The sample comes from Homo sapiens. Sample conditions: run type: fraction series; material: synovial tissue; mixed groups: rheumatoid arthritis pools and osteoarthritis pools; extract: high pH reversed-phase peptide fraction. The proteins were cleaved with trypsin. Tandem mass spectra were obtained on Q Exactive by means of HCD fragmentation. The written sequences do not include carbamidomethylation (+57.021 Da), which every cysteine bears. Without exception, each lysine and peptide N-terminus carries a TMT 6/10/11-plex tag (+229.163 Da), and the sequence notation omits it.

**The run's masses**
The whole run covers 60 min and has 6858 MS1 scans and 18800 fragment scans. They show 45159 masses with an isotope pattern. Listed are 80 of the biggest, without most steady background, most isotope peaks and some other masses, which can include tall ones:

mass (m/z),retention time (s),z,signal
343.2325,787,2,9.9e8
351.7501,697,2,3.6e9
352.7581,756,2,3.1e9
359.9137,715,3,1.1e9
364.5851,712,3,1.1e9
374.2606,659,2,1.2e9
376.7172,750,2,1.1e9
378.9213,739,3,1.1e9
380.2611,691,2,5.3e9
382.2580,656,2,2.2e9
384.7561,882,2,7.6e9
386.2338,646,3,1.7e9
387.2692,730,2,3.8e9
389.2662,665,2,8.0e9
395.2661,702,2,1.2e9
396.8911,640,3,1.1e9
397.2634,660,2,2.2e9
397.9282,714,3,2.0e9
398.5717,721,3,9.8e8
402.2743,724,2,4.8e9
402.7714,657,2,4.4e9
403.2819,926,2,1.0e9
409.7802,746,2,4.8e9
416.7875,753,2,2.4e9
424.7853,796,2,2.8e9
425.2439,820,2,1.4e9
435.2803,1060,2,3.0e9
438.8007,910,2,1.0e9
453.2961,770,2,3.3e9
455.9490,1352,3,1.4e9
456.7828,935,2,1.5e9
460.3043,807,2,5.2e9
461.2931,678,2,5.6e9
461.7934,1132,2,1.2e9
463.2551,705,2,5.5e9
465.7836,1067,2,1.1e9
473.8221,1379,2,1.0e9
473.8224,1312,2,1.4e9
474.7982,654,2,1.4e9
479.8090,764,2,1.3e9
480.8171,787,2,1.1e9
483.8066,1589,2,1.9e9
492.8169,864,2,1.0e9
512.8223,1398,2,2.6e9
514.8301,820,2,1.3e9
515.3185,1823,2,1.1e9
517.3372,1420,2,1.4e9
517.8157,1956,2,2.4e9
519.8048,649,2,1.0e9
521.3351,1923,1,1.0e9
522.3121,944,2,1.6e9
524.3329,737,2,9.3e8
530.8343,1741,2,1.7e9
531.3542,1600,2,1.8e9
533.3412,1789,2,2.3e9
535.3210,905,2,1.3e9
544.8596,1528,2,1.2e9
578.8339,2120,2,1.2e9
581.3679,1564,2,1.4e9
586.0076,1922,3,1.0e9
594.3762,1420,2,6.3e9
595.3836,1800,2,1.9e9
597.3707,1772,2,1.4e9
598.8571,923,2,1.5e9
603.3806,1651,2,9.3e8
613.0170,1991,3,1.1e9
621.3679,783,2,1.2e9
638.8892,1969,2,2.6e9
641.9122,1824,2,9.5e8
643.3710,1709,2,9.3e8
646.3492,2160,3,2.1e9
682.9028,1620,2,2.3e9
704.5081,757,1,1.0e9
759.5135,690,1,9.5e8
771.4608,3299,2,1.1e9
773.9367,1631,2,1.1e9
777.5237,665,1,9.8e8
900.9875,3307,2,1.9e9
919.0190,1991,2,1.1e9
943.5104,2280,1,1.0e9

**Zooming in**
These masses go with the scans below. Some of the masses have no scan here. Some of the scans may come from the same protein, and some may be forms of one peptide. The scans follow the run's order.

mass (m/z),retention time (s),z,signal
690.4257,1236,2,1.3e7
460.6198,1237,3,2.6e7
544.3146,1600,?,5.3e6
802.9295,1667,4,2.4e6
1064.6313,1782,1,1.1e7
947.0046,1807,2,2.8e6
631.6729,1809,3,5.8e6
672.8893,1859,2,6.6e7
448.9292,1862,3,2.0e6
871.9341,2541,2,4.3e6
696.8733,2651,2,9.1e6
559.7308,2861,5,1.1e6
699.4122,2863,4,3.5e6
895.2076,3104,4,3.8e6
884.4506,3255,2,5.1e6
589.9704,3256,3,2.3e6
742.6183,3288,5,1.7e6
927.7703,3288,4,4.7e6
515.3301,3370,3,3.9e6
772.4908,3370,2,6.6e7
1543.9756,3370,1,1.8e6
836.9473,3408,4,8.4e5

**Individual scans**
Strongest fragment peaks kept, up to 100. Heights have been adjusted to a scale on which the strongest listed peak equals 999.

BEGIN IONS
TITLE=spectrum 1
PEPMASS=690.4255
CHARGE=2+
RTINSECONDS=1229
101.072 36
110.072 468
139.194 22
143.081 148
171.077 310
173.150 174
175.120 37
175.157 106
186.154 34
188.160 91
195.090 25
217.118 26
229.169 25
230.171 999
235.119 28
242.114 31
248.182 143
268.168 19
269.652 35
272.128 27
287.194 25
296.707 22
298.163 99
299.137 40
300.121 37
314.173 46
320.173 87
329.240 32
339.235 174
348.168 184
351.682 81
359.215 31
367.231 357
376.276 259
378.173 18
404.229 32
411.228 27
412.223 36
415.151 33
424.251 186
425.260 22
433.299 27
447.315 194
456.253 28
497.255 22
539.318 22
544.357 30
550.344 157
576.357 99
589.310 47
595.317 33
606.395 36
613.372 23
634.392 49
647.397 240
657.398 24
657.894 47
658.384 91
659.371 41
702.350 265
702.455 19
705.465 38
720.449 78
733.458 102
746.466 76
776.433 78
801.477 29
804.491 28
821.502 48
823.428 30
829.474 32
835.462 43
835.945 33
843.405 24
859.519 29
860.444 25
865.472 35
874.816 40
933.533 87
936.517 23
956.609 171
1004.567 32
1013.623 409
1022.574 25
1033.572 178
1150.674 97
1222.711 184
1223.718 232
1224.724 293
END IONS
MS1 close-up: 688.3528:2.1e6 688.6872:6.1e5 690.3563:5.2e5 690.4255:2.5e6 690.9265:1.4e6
Fragment annotation:
intact tag: 230.171
imm. H: 110.072
y8: 1013.623
b1: 367.231
y1: 376.276
y4: 647.397
y2: 447.315
b2: 424.251
a1: 339.235
y7: 956.609
b5: 733.458
y3: 576.357
b7: 933.533
y5: 746.466
b4: 634.392
a5: 705.465
a4: 606.395
b8: 1004.567
b6: 804.491
internal GPL: 268.168
Match: HGPLVAEAK
Confidence: 0.99

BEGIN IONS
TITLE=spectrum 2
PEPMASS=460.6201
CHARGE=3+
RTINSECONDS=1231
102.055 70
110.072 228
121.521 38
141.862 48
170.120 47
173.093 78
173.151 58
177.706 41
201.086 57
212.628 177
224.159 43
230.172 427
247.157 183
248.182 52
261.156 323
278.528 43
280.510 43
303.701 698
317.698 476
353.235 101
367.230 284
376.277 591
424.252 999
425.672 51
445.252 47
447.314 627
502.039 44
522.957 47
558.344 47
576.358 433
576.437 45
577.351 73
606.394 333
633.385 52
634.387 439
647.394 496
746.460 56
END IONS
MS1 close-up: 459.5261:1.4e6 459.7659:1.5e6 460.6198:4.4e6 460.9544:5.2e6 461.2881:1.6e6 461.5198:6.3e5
The same neutral mass as scan 1, in a different charge state and at about the same time. Recurring here: that scan's b1, b2, b4, y1, y2, y3, y4 and y5.
Fragment annotation:
b2: 424.252
y2: 447.314
y1: 376.277
y4: 647.394
b4(2+): 317.698
b4: 634.387
y3: 576.358
intact tag: 230.172
a4: 606.394
b3(2+): 261.156
b1: 367.230
imm. H: 110.072
b2(2+): 212.628
internal AE-CO: 173.093
imm. E: 102.055
internal AE: 201.086
y5: 746.460
y3-H2O: 558.344
y2(2+): 224.159
Match: HGPLVAEAK
Confidence: 0.99

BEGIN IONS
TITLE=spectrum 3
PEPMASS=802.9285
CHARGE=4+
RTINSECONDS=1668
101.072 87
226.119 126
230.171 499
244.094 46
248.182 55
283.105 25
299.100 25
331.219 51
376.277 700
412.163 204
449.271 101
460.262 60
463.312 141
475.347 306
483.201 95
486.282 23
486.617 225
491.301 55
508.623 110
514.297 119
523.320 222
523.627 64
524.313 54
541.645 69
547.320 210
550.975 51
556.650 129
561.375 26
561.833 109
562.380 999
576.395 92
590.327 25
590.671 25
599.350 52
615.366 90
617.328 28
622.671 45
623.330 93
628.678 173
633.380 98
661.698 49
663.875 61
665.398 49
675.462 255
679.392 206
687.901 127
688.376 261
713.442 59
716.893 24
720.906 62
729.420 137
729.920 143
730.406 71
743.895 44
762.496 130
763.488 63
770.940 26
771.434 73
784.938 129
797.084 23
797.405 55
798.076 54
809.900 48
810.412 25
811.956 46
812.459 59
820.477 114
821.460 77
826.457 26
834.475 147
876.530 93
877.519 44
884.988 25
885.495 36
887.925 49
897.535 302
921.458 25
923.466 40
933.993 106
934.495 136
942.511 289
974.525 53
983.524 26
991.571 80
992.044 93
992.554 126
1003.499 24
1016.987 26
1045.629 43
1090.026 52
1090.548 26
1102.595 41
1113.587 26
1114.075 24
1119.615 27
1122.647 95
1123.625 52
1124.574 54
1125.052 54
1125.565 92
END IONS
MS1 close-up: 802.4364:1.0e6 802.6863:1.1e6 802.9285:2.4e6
Fragment annotation: none
Match: unassigned

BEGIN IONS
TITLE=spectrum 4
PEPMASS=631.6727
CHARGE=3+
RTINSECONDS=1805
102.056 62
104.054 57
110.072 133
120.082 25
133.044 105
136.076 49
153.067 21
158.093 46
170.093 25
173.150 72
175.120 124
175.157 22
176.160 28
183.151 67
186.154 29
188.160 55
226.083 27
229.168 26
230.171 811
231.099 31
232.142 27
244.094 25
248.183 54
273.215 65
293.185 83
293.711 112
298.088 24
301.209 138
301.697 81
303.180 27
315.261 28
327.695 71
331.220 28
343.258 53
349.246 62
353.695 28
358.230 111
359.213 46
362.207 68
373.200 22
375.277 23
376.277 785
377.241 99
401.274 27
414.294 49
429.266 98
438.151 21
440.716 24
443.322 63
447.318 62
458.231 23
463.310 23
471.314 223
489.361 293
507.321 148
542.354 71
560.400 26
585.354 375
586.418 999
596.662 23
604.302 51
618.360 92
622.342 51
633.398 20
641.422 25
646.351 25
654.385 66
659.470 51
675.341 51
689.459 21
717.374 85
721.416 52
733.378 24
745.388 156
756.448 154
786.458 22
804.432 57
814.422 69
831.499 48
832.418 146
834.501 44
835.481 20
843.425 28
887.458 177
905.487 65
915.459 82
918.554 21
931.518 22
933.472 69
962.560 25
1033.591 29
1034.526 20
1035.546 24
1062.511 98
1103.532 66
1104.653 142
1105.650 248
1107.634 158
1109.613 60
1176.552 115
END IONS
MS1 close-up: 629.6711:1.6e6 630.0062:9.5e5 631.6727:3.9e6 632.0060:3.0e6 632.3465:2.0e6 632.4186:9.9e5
Fragment annotation:
y3: 586.418
intact tag: 230.171
y1: 376.277
b4: 585.354
y2: 489.361
b3: 471.314
b5: 745.388
b6: 832.418
b1: 301.209
b9: 1176.552
y3(2+): 293.711
b2: 358.230
imm. C(cam): 133.044
b8: 1062.511
b7-H2O: 915.459
b7: 933.472
a1: 273.215
a3: 443.322
imm. E: 102.056
imm. M: 104.054
y5: 831.499
internal TE: 231.099
internal EN-H2O: 226.083
internal EN: 244.094
Match: AGLNCSTENMPIK
Confidence: 0.99
Looks chimeric with: AQLVDMK, charge 2, m/z 631.88; its peaks: b2 429.266, y2 507.321, b3 542.354, y3 622.342, b4 641.422, y4 721.416, b5 756.448, y5 834.501, y6 962.560

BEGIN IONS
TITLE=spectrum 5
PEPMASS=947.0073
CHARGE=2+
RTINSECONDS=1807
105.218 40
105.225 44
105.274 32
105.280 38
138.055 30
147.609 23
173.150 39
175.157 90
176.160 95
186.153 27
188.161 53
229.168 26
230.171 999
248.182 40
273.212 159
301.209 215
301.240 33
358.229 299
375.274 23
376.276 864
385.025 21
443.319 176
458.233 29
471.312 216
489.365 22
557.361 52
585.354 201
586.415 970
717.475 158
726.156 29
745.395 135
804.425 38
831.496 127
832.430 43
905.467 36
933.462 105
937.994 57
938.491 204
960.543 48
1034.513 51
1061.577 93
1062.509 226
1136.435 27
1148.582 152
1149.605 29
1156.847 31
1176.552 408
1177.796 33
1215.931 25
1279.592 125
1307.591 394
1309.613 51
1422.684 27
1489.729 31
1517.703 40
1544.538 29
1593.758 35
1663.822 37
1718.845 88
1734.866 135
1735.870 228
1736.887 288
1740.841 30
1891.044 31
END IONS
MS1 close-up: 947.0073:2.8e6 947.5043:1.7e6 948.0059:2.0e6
Same neutral mass as scan 4, in a different charge state and at about the same time. Recurring here: that scan's b6, b7, b8, b9, y1, y2, y3 and y5.
Fragment annotation:
intact tag: 230.171
y3: 586.415
y1: 376.276
b9: 1176.552
b10: 1307.591
b2: 358.229
b8: 1062.509
b3: 471.312
b1: 301.209
p-NH3(2+): 938.491
b4: 585.354
a3: 443.319
a1: 273.212
b5: 745.395
y5: 831.496
a10: 1279.592
b7: 933.462
y7: 1061.577
p-H2O(2+): 937.994
a4: 557.361
a8: 1034.513
y6: 960.543
b6: 832.430
b12: 1517.703
a6: 804.425
a7: 905.467
a12: 1489.729
y10: 1422.684
y2: 489.365
Match: AGLNCSTENMPIK
Confidence: 0.99

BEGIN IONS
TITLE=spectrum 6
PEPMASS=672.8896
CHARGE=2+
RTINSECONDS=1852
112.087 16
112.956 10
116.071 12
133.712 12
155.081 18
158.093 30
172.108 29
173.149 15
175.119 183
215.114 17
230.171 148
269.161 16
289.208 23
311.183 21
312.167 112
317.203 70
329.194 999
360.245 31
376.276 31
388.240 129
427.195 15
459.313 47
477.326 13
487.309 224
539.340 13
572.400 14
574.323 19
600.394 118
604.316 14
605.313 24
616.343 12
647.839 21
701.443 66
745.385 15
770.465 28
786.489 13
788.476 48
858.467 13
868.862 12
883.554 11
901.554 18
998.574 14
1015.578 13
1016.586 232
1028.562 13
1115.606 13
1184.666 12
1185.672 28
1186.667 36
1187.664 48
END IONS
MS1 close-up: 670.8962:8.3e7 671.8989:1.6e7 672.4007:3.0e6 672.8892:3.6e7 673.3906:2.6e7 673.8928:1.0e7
Fragment annotation:
y3: 329.194
b8: 1016.586
b3: 487.309
y1: 175.119
intact tag: 230.171
b2: 388.240
b4: 600.394
y3-NH3: 312.167
b1: 317.203
b5: 701.443
b6: 788.476
a3: 459.313
a2: 360.245
y1-NH3: 158.093
b6-H2O: 770.465
a1: 289.208
y3-H2O: 311.183
b7: 901.554
internal PG: 155.081
y2-NH3: 215.114
imm. R-NH3: 112.087
y4-NH3: 427.195
y7: 745.385
b8-H2O: 998.574
a4: 572.400
y8: 858.467
b7-H2O: 883.554
Match: SAVITSLDPGR
Confidence: 0.99

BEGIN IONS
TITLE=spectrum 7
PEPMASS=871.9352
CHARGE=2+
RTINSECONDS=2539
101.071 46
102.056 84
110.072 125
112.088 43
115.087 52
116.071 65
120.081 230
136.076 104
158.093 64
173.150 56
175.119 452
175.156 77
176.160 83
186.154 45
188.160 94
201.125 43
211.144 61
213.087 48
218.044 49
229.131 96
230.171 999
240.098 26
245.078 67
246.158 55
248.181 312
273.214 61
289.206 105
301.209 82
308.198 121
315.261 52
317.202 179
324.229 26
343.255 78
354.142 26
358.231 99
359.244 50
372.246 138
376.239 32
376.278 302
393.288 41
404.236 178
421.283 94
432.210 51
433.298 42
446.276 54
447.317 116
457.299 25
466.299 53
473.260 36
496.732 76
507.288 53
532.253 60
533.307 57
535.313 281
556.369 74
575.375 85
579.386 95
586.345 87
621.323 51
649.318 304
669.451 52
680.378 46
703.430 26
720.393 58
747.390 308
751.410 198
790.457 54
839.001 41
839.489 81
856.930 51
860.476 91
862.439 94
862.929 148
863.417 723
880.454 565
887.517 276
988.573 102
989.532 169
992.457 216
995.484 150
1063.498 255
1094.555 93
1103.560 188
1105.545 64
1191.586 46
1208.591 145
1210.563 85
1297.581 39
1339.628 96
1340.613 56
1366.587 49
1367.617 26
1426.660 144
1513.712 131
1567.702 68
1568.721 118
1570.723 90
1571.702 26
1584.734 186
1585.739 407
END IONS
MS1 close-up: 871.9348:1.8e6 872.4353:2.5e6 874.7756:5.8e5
Fragment annotation:
intact tag: 230.171
b6: 863.417
y8: 880.454
y1: 175.119
b4: 649.318
b8: 1063.498
imm. F: 120.081
b7: 992.457
y7: 751.410
b1: 317.202
b2: 404.236
y9: 995.484
p-H2O(2+): 862.929
y11: 1208.591
y13: 1426.660
b13: 1568.721
a1: 289.206
y2-NH3: 229.131
y12: 1339.628
y8-H2O: 862.439
y10: 1094.555
b9: 1210.563
imm. E: 102.056
internal DE: 245.078
y1-NH3: 158.093
y5: 533.307
y2: 246.158
y4: 446.276
a3: 507.288
a4: 621.323
y8-NH3(2+): 432.210
y3: 359.244
y6: 680.378
y11-NH3: 1191.586
internal SL: 201.125
imm. R-NH3: 112.088
b10: 1297.581
a2: 376.239
b11-NH3: 1367.617
Match: SSMNVDEAFSSLAR
Confidence: 0.99

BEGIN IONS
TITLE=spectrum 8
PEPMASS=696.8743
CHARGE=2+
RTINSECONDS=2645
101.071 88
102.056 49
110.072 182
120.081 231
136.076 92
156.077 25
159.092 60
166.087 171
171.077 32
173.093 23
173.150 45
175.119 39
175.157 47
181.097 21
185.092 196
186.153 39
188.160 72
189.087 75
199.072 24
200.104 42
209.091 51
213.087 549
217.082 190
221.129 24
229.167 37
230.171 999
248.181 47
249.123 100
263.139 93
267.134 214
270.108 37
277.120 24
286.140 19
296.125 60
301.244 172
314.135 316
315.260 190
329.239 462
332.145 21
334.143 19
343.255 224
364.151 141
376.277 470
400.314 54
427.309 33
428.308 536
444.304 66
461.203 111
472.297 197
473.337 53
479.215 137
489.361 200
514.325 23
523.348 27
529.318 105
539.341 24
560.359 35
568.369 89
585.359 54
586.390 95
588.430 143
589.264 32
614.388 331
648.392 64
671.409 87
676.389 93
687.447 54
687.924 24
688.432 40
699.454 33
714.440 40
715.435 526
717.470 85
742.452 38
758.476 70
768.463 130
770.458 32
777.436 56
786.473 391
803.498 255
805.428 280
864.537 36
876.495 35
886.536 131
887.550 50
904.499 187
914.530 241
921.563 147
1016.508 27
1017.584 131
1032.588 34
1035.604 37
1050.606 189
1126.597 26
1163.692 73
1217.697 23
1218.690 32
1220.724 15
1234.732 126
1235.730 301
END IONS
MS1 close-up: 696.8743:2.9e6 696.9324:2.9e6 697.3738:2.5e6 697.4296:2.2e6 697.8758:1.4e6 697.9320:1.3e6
Fragment annotation:
intact tag: 230.171
b2: 428.308
b4: 715.435
b1: 329.239
b5: 786.473
b3: 614.388
internal PDT: 314.135
b6: 914.530
imm. F: 120.081
y2: 267.134
a1: 301.244
y1: 166.087
y3-H2O: 364.151
y4: 479.215
a6: 886.536
b5-H2O: 768.463
y4-H2O: 461.203
y2-H2O: 249.123
a3: 586.390
imm. Q: 101.071
a5: 758.476
imm. W: 159.092
internal PDT-H2O: 296.125
a2: 400.314
y5-H2O: 589.264
Match: VVWTAQPDTF
Confidence: 0.99

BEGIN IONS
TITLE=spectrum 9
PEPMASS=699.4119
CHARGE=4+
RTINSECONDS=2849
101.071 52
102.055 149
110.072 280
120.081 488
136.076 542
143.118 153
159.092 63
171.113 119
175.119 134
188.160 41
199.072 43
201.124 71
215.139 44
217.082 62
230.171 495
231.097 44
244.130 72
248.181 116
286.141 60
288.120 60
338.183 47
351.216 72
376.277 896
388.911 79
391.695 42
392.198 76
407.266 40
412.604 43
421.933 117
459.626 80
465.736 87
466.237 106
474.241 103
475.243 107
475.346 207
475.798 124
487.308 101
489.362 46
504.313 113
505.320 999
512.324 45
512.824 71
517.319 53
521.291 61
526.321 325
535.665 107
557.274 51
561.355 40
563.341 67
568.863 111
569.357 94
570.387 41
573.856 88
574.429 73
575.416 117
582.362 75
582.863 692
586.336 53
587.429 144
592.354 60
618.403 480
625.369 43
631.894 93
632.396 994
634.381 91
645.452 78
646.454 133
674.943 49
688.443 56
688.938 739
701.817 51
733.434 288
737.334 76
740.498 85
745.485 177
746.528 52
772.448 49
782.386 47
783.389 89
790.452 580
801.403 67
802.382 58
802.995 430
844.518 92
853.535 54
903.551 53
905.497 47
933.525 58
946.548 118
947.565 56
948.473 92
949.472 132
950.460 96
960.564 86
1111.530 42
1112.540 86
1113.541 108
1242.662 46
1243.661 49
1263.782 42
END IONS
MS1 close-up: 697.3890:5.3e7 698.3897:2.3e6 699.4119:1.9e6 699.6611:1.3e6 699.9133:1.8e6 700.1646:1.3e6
Fragment annotation:
y2: 505.320
b7(2+): 632.396
y1: 376.277
b8(2+): 688.938
b6(2+): 582.863
y5: 790.452
intact tag: 230.171
y3: 618.403
b10(2+): 802.995
b5(2+): 526.321
y4: 733.434
imm. H: 110.072
b9(2+): 745.485
internal GL-CO: 143.118
imm. E: 102.055
b1: 587.429
b4(2+): 475.798
internal GL: 171.113
b13(2+): 946.548
b7(3+): 421.933
b10(3+): 535.665
y2-H2O: 487.308
b11-H2O(2+): 844.518
b6-H2O(2+): 573.856
y7: 960.564
b8(3+): 459.626
b6(3+): 388.911
b5(3+): 351.216
internal DT: 217.082
internal TEG: 288.120
internal LGD: 286.141
b5-H2O(2+): 517.319
y5-H2O: 772.448
internal TL: 215.139
internal TE: 231.097
internal DT-H2O: 199.072
b7: 1263.782
b3(2+): 407.266
Match: KPEHTLVLLDTEGLGDIEK
Confidence: 0.99

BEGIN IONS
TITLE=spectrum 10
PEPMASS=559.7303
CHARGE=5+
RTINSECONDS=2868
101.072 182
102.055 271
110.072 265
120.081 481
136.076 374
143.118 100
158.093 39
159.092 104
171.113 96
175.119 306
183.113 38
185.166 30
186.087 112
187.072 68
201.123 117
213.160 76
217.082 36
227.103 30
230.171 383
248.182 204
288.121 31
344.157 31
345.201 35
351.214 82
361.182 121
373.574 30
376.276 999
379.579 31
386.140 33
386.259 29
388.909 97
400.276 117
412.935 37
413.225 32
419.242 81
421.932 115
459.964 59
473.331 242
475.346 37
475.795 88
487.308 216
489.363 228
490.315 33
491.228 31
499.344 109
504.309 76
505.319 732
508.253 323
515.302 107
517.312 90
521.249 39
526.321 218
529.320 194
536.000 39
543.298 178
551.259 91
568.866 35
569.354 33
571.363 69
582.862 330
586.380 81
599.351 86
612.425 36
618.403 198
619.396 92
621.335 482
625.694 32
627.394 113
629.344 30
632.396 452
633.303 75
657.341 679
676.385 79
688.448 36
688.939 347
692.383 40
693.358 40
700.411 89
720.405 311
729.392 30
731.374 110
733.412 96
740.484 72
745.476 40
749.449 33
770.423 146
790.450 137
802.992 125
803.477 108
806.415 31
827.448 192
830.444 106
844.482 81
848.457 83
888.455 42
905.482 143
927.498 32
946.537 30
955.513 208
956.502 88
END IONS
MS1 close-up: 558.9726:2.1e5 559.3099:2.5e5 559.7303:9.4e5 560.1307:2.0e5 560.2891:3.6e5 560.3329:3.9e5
The same neutral mass as scan 9, at another charge and at about the same time. The peaks in common include scan 9's b7(3+), b8(2+), b9(2+), b10(2+), y1, y2, y3 and y5.
Fragment annotation:
y1: 376.276
y2: 505.319
b7(2+): 632.396
intact tag: 230.171
b8(2+): 688.939
b6(2+): 582.862
imm. E: 102.055
imm. H: 110.072
b5(2+): 526.321
y2-H2O: 487.308
y3: 618.403
y5: 790.450
b10(2+): 802.992
b7(3+): 421.932
b6(3+): 388.909
b5-H2O(2+): 517.312
b4(2+): 475.795
b5(3+): 351.214
b9(2+): 745.476
internal TEG: 288.121
Match: KPEHTLVLLDTEGLGDIEK
Confidence: 0.98

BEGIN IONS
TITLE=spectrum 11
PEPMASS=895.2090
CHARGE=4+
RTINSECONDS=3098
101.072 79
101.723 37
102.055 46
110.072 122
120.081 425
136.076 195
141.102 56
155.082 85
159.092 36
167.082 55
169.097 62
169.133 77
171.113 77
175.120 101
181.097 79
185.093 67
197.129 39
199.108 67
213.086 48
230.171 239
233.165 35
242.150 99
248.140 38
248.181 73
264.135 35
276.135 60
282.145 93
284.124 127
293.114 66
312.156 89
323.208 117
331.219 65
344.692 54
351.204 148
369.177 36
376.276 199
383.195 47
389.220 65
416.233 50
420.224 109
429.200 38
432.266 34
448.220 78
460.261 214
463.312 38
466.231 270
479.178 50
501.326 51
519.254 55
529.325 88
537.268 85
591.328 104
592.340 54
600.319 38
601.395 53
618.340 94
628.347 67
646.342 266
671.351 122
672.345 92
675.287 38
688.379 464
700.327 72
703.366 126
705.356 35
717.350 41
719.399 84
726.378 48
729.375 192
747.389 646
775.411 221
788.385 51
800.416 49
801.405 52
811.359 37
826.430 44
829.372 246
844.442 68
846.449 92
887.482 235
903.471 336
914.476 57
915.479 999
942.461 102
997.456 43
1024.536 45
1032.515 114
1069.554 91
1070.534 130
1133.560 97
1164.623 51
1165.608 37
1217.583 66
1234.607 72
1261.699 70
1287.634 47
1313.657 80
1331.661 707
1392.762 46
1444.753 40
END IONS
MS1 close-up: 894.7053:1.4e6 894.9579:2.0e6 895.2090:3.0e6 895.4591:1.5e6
Fragment annotation:
b6: 915.479
y13: 1331.661
b4: 747.389
y6: 688.379
imm. F: 120.081
y9: 903.471
internal PGPVD: 466.231
b3: 646.342
intact tag: 230.171
a6: 887.482
y7: 775.411
b2: 460.261
imm. Y: 136.076
b4-H2O: 729.375
internal PGPV: 351.204
y6-NH3: 671.351
y10: 1032.515
internal PAPGP: 420.224
y5: 591.328
y1: 175.120
internal IQ: 242.150
y11: 1133.560
a3: 618.340
internal SPP: 282.145
y8: 846.449
b8: 1069.554
internal PVD: 312.156
internal PGPVDA: 537.268
internal PG: 155.082
a4: 719.399
y13-H2O: 1313.657
imm. Q: 101.072
internal TP-H2O: 181.097
internal PV-CO: 169.133
internal TP-CO: 171.113
y12: 1234.607
b5: 844.442
internal TP: 199.108
internal SP: 185.093
y12-NH3: 1217.583
internal YE: 293.114
internal IQF: 389.220
b1: 331.219
internal PA: 169.097
internal QF: 276.135
internal PA-CO: 141.102
internal SP-H2O: 167.082
y6(2+): 344.692
internal DAYE: 479.178
internal PVDA: 383.195
imm. E: 102.055
b5-H2O: 826.430
y14: 1444.753
internal PV: 197.129
internal QF-CO: 248.140
internal PTTE: 429.200
internal GPVD: 369.177
imm. W: 159.092
internal SPP-H2O: 264.135
a2: 432.266
Match: TEWTPAPGPVDAYEIQFIPTTEGASPPFTAR with an M+2 precursor
Confidence: 0.98

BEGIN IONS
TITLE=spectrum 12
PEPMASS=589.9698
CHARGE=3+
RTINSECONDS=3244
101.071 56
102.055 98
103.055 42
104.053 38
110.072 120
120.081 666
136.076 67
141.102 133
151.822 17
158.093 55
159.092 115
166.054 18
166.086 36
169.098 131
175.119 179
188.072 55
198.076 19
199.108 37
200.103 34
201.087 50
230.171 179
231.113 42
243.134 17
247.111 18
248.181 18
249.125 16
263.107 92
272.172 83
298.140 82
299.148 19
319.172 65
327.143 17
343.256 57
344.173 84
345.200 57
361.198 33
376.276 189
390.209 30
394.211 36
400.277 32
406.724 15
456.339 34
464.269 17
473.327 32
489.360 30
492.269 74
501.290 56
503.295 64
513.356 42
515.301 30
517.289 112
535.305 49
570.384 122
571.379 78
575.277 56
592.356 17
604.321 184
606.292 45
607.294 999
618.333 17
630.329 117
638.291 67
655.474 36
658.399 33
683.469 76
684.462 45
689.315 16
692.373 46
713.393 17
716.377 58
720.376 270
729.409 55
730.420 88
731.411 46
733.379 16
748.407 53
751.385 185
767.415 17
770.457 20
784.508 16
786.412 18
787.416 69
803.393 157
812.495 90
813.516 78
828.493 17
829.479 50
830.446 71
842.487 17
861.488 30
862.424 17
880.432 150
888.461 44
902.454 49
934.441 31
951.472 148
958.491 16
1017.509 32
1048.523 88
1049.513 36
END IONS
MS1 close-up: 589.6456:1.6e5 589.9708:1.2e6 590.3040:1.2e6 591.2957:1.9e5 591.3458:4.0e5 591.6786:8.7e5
Fragment annotation:
b3: 607.294
imm. F: 120.081
b4: 720.376
y6: 751.385
y5: 604.321
intact tag: 230.171
y1: 175.119
y7: 880.432
y8: 951.472
internal PA-CO: 141.102
internal PA: 169.098
imm. W: 159.092
y4: 517.289
imm. E: 102.055
y9: 1048.523
y2-NH3: 344.173
internal PAE: 298.140
b2: 492.269
b1: 345.200
y1-NH3: 158.093
internal AE: 201.087
b6: 888.461
y2: 361.198
b7: 1017.509
y8-NH3: 934.441
a2: 464.269
y7-H2O: 862.424
y6-H2O: 733.379
Match: DFDIPAEFSGVWR
Confidence: 0.99

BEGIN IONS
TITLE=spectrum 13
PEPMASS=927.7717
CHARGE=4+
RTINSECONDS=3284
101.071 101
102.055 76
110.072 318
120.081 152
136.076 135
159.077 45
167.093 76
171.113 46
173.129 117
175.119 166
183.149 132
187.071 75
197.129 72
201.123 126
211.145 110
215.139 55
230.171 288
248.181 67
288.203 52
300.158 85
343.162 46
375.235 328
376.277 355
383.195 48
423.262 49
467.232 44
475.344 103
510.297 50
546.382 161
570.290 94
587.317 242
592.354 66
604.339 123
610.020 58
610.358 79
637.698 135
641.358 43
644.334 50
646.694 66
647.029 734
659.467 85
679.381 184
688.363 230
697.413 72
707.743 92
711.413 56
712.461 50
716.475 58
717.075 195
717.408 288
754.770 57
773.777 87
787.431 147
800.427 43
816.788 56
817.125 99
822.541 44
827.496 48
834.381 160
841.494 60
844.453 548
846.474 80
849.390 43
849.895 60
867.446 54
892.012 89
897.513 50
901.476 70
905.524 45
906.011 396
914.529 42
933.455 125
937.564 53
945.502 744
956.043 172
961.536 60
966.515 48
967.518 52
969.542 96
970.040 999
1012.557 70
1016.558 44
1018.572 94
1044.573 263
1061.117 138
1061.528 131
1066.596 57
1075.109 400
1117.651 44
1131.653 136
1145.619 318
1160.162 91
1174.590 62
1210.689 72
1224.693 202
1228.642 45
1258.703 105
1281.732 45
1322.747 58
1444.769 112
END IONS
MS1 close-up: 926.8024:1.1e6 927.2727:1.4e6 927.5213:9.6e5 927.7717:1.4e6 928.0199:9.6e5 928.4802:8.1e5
Fragment annotation:
b12(2+): 970.040
y9: 945.502
b12(3+): 647.029
y8: 844.453
b14(2+): 1075.109
b11(2+): 906.011
y3: 375.235
y11: 1145.619
intact tag: 230.171
b14(3+) M+1: 717.408
y10: 1044.573
y5: 587.317
y6: 688.363
b17(2+): 1224.693
b14(3+): 717.075
b13(3+): 679.381
y1: 175.119
imm. F: 120.081
y7: 787.431
b15(2+): 1131.653
internal PL-CO: 183.149
internal TV: 201.123
b11(3+): 604.339
internal TV-CO: 173.129
y14: 1444.769
internal PL: 211.145
y12: 1258.703
imm. Q: 101.071
b17(3+) M+1: 817.125
b13(2+): 1018.572
y5-NH3: 570.290
b16(2+): 1160.162
b16(3+): 773.777
internal LGE: 300.158
imm. E: 102.055
internal GE: 187.071
internal LT-H2O: 197.129
b12-NH3(2+): 961.536
b10(2+): 841.494
b19-H2O(2+): 1322.747
b2: 716.475
b15(3+): 754.770
b14-NH3(2+): 1066.596
b17(3+): 816.788
b8(2+): 711.413
internal LT: 215.139
y2: 288.203
internal PLLGE: 510.297
b3(2+): 423.262
internal LG: 171.113
internal TG: 159.077
Match: KEEPPRPEFLEQPLLGELTVTGVTPDSLR with an M+2 precursor
Confidence: 0.99

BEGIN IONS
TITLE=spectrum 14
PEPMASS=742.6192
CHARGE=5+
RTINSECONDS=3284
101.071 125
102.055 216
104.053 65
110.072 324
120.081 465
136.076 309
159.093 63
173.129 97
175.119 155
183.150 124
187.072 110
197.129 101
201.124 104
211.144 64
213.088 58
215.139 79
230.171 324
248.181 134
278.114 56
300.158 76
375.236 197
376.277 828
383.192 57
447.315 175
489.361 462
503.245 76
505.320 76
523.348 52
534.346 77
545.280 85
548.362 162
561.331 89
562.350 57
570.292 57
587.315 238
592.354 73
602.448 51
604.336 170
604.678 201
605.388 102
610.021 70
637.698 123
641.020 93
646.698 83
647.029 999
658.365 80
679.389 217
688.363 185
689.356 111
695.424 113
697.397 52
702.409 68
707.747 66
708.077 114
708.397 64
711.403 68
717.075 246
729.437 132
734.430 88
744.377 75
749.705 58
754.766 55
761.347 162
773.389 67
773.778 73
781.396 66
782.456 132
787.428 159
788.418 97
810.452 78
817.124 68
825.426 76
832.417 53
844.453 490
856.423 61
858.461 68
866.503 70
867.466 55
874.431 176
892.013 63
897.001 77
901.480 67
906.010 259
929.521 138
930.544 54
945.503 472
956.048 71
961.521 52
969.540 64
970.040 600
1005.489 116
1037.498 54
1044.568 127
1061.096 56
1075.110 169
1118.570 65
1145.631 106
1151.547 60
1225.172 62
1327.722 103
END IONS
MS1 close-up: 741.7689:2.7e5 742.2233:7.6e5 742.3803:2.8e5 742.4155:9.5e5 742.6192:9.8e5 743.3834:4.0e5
Fragment annotation:
b12(3+): 647.029
b12(2+): 970.040
y8: 844.453
y9: 945.503
imm. F: 120.081
intact tag: 230.171
b11(2+): 906.010
b14(3+): 717.075
y5: 587.315
imm. E: 102.055
y3: 375.236
y6: 688.363
b14(2+): 1075.110
y7: 787.428
y1: 175.119
y10: 1044.568
imm. Q: 101.071
internal PL-CO: 183.150
internal GE: 187.072
internal TV: 201.124
internal LT-H2O: 197.129
internal TV-CO: 173.129
b10(3+): 561.331
internal LT: 215.139
b11-H2O(2+): 897.001
internal LGE: 300.158
b16(3+): 773.778
b8-H2O(2+): 702.409
internal PL: 211.144
internal PD: 213.088
y5-NH3: 570.292
b15(3+): 754.766
b12-NH3(2+): 961.521
Match: KEEPPRPEFLEQPLLGELTVTGVTPDSLR with an M+3 precursor
Confidence: 0.98

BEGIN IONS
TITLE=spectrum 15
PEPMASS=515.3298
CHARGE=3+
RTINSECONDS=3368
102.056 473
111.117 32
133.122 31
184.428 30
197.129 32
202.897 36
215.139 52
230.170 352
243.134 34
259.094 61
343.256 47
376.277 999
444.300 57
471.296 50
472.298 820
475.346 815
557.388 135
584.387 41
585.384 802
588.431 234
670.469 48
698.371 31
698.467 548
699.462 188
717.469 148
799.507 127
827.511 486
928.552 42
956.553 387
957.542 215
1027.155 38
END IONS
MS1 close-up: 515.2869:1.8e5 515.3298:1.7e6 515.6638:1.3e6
Fragment annotation:
y1: 376.277
b2: 472.298
y2: 475.346
b3: 585.384
b4: 698.467
b5: 827.511
imm. E: 102.056
b6: 956.553
intact tag: 230.170
y3: 588.431
y4-H2O: 699.462
y4: 717.469
a3: 557.388
internal EE: 259.094
a2: 444.300
internal EI-CO: 215.139
y6-H2O(2+): 471.296
a4: 670.469
b1: 343.256
internal EI: 243.134
Match: LEILEELVK
Confidence: 0.99

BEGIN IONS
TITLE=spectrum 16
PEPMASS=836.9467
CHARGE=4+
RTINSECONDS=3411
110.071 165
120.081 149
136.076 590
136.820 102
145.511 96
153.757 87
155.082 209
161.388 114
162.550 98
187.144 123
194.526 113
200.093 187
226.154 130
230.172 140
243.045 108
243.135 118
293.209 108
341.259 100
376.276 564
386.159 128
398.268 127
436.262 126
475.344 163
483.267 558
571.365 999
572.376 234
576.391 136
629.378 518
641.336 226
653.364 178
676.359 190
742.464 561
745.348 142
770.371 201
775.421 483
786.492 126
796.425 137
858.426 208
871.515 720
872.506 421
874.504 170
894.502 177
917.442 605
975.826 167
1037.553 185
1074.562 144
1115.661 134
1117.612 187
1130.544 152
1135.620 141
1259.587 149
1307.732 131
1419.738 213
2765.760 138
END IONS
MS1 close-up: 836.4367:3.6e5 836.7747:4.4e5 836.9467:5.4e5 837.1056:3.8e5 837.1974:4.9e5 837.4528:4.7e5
Fragment annotation:
b3: 571.365
imm. Y: 136.076
y7: 775.421
y13: 1419.738
y6: 676.359
y9: 1037.553
b6: 894.502
y8: 874.504
Match: LEVPPEADGTLLTDLMPGVEYVVTVTAER with an M+1 precursor
Confidence: 0.90

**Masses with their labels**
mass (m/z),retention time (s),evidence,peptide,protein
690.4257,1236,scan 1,HGPLVAEAK,TNXB
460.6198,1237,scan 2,HGPLVAEAK,TNXB
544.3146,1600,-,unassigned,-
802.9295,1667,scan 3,unassigned,-
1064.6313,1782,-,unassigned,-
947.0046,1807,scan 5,AGLNCSTENMPIK,EIF2S1
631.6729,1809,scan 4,AGLNCSTENMPIK,EIF2S1
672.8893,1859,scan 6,SAVITSLDPGR,TNXB
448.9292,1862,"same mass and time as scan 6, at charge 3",SAVITSLDPGR,TNXB
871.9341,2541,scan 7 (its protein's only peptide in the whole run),SSMNVDEAFSSLAR,RAB13 (rests on one peptide)
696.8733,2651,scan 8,VVWTAQPDTF,TNXB
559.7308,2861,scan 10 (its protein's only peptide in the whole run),KPEHTLVLLDTEGLGDIEK,GBP2 (rests on one peptide)
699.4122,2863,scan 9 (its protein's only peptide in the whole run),KPEHTLVLLDTEGLGDIEK,GBP2 (rests on one peptide)
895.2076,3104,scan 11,TEWTPAPGPVDAYEIQFIPTTEGASPPFTAR with an M+2 precursor,TNXB
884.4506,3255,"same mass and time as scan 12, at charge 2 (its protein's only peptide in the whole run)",DFDIPAEFSGVWR,CLIC2 (rests on one peptide)
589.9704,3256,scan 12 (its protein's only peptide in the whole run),DFDIPAEFSGVWR,CLIC2 (rests on one peptide)
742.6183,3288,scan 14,KEEPPRPEFLEQPLLGELTVTGVTPDSLR with an M+3 precursor,TNXB
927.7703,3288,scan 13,KEEPPRPEFLEQPLLGELTVTGVTPDSLR with an M+2 precursor,TNXB
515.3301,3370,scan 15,LEILEELVK,TNXB
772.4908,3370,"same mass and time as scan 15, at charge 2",LEILEELVK,TNXB
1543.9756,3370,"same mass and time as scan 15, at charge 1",LEILEELVK,TNXB
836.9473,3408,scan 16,LEVPPEADGTLLTDLMPGVEYVVTVTAER with an M+1 precursor,TNXB

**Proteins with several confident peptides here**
- Scans 1, 2, 6, 8, 11, 13, 14, 15 and 16: 7 peptides of Tenascin-X (TNXB, P22105). These scans cover residues 107-115, 767-797, 884-912, 979-988, 1114-1124, 1139-1147 and 1250-1278 of its 4244 residues.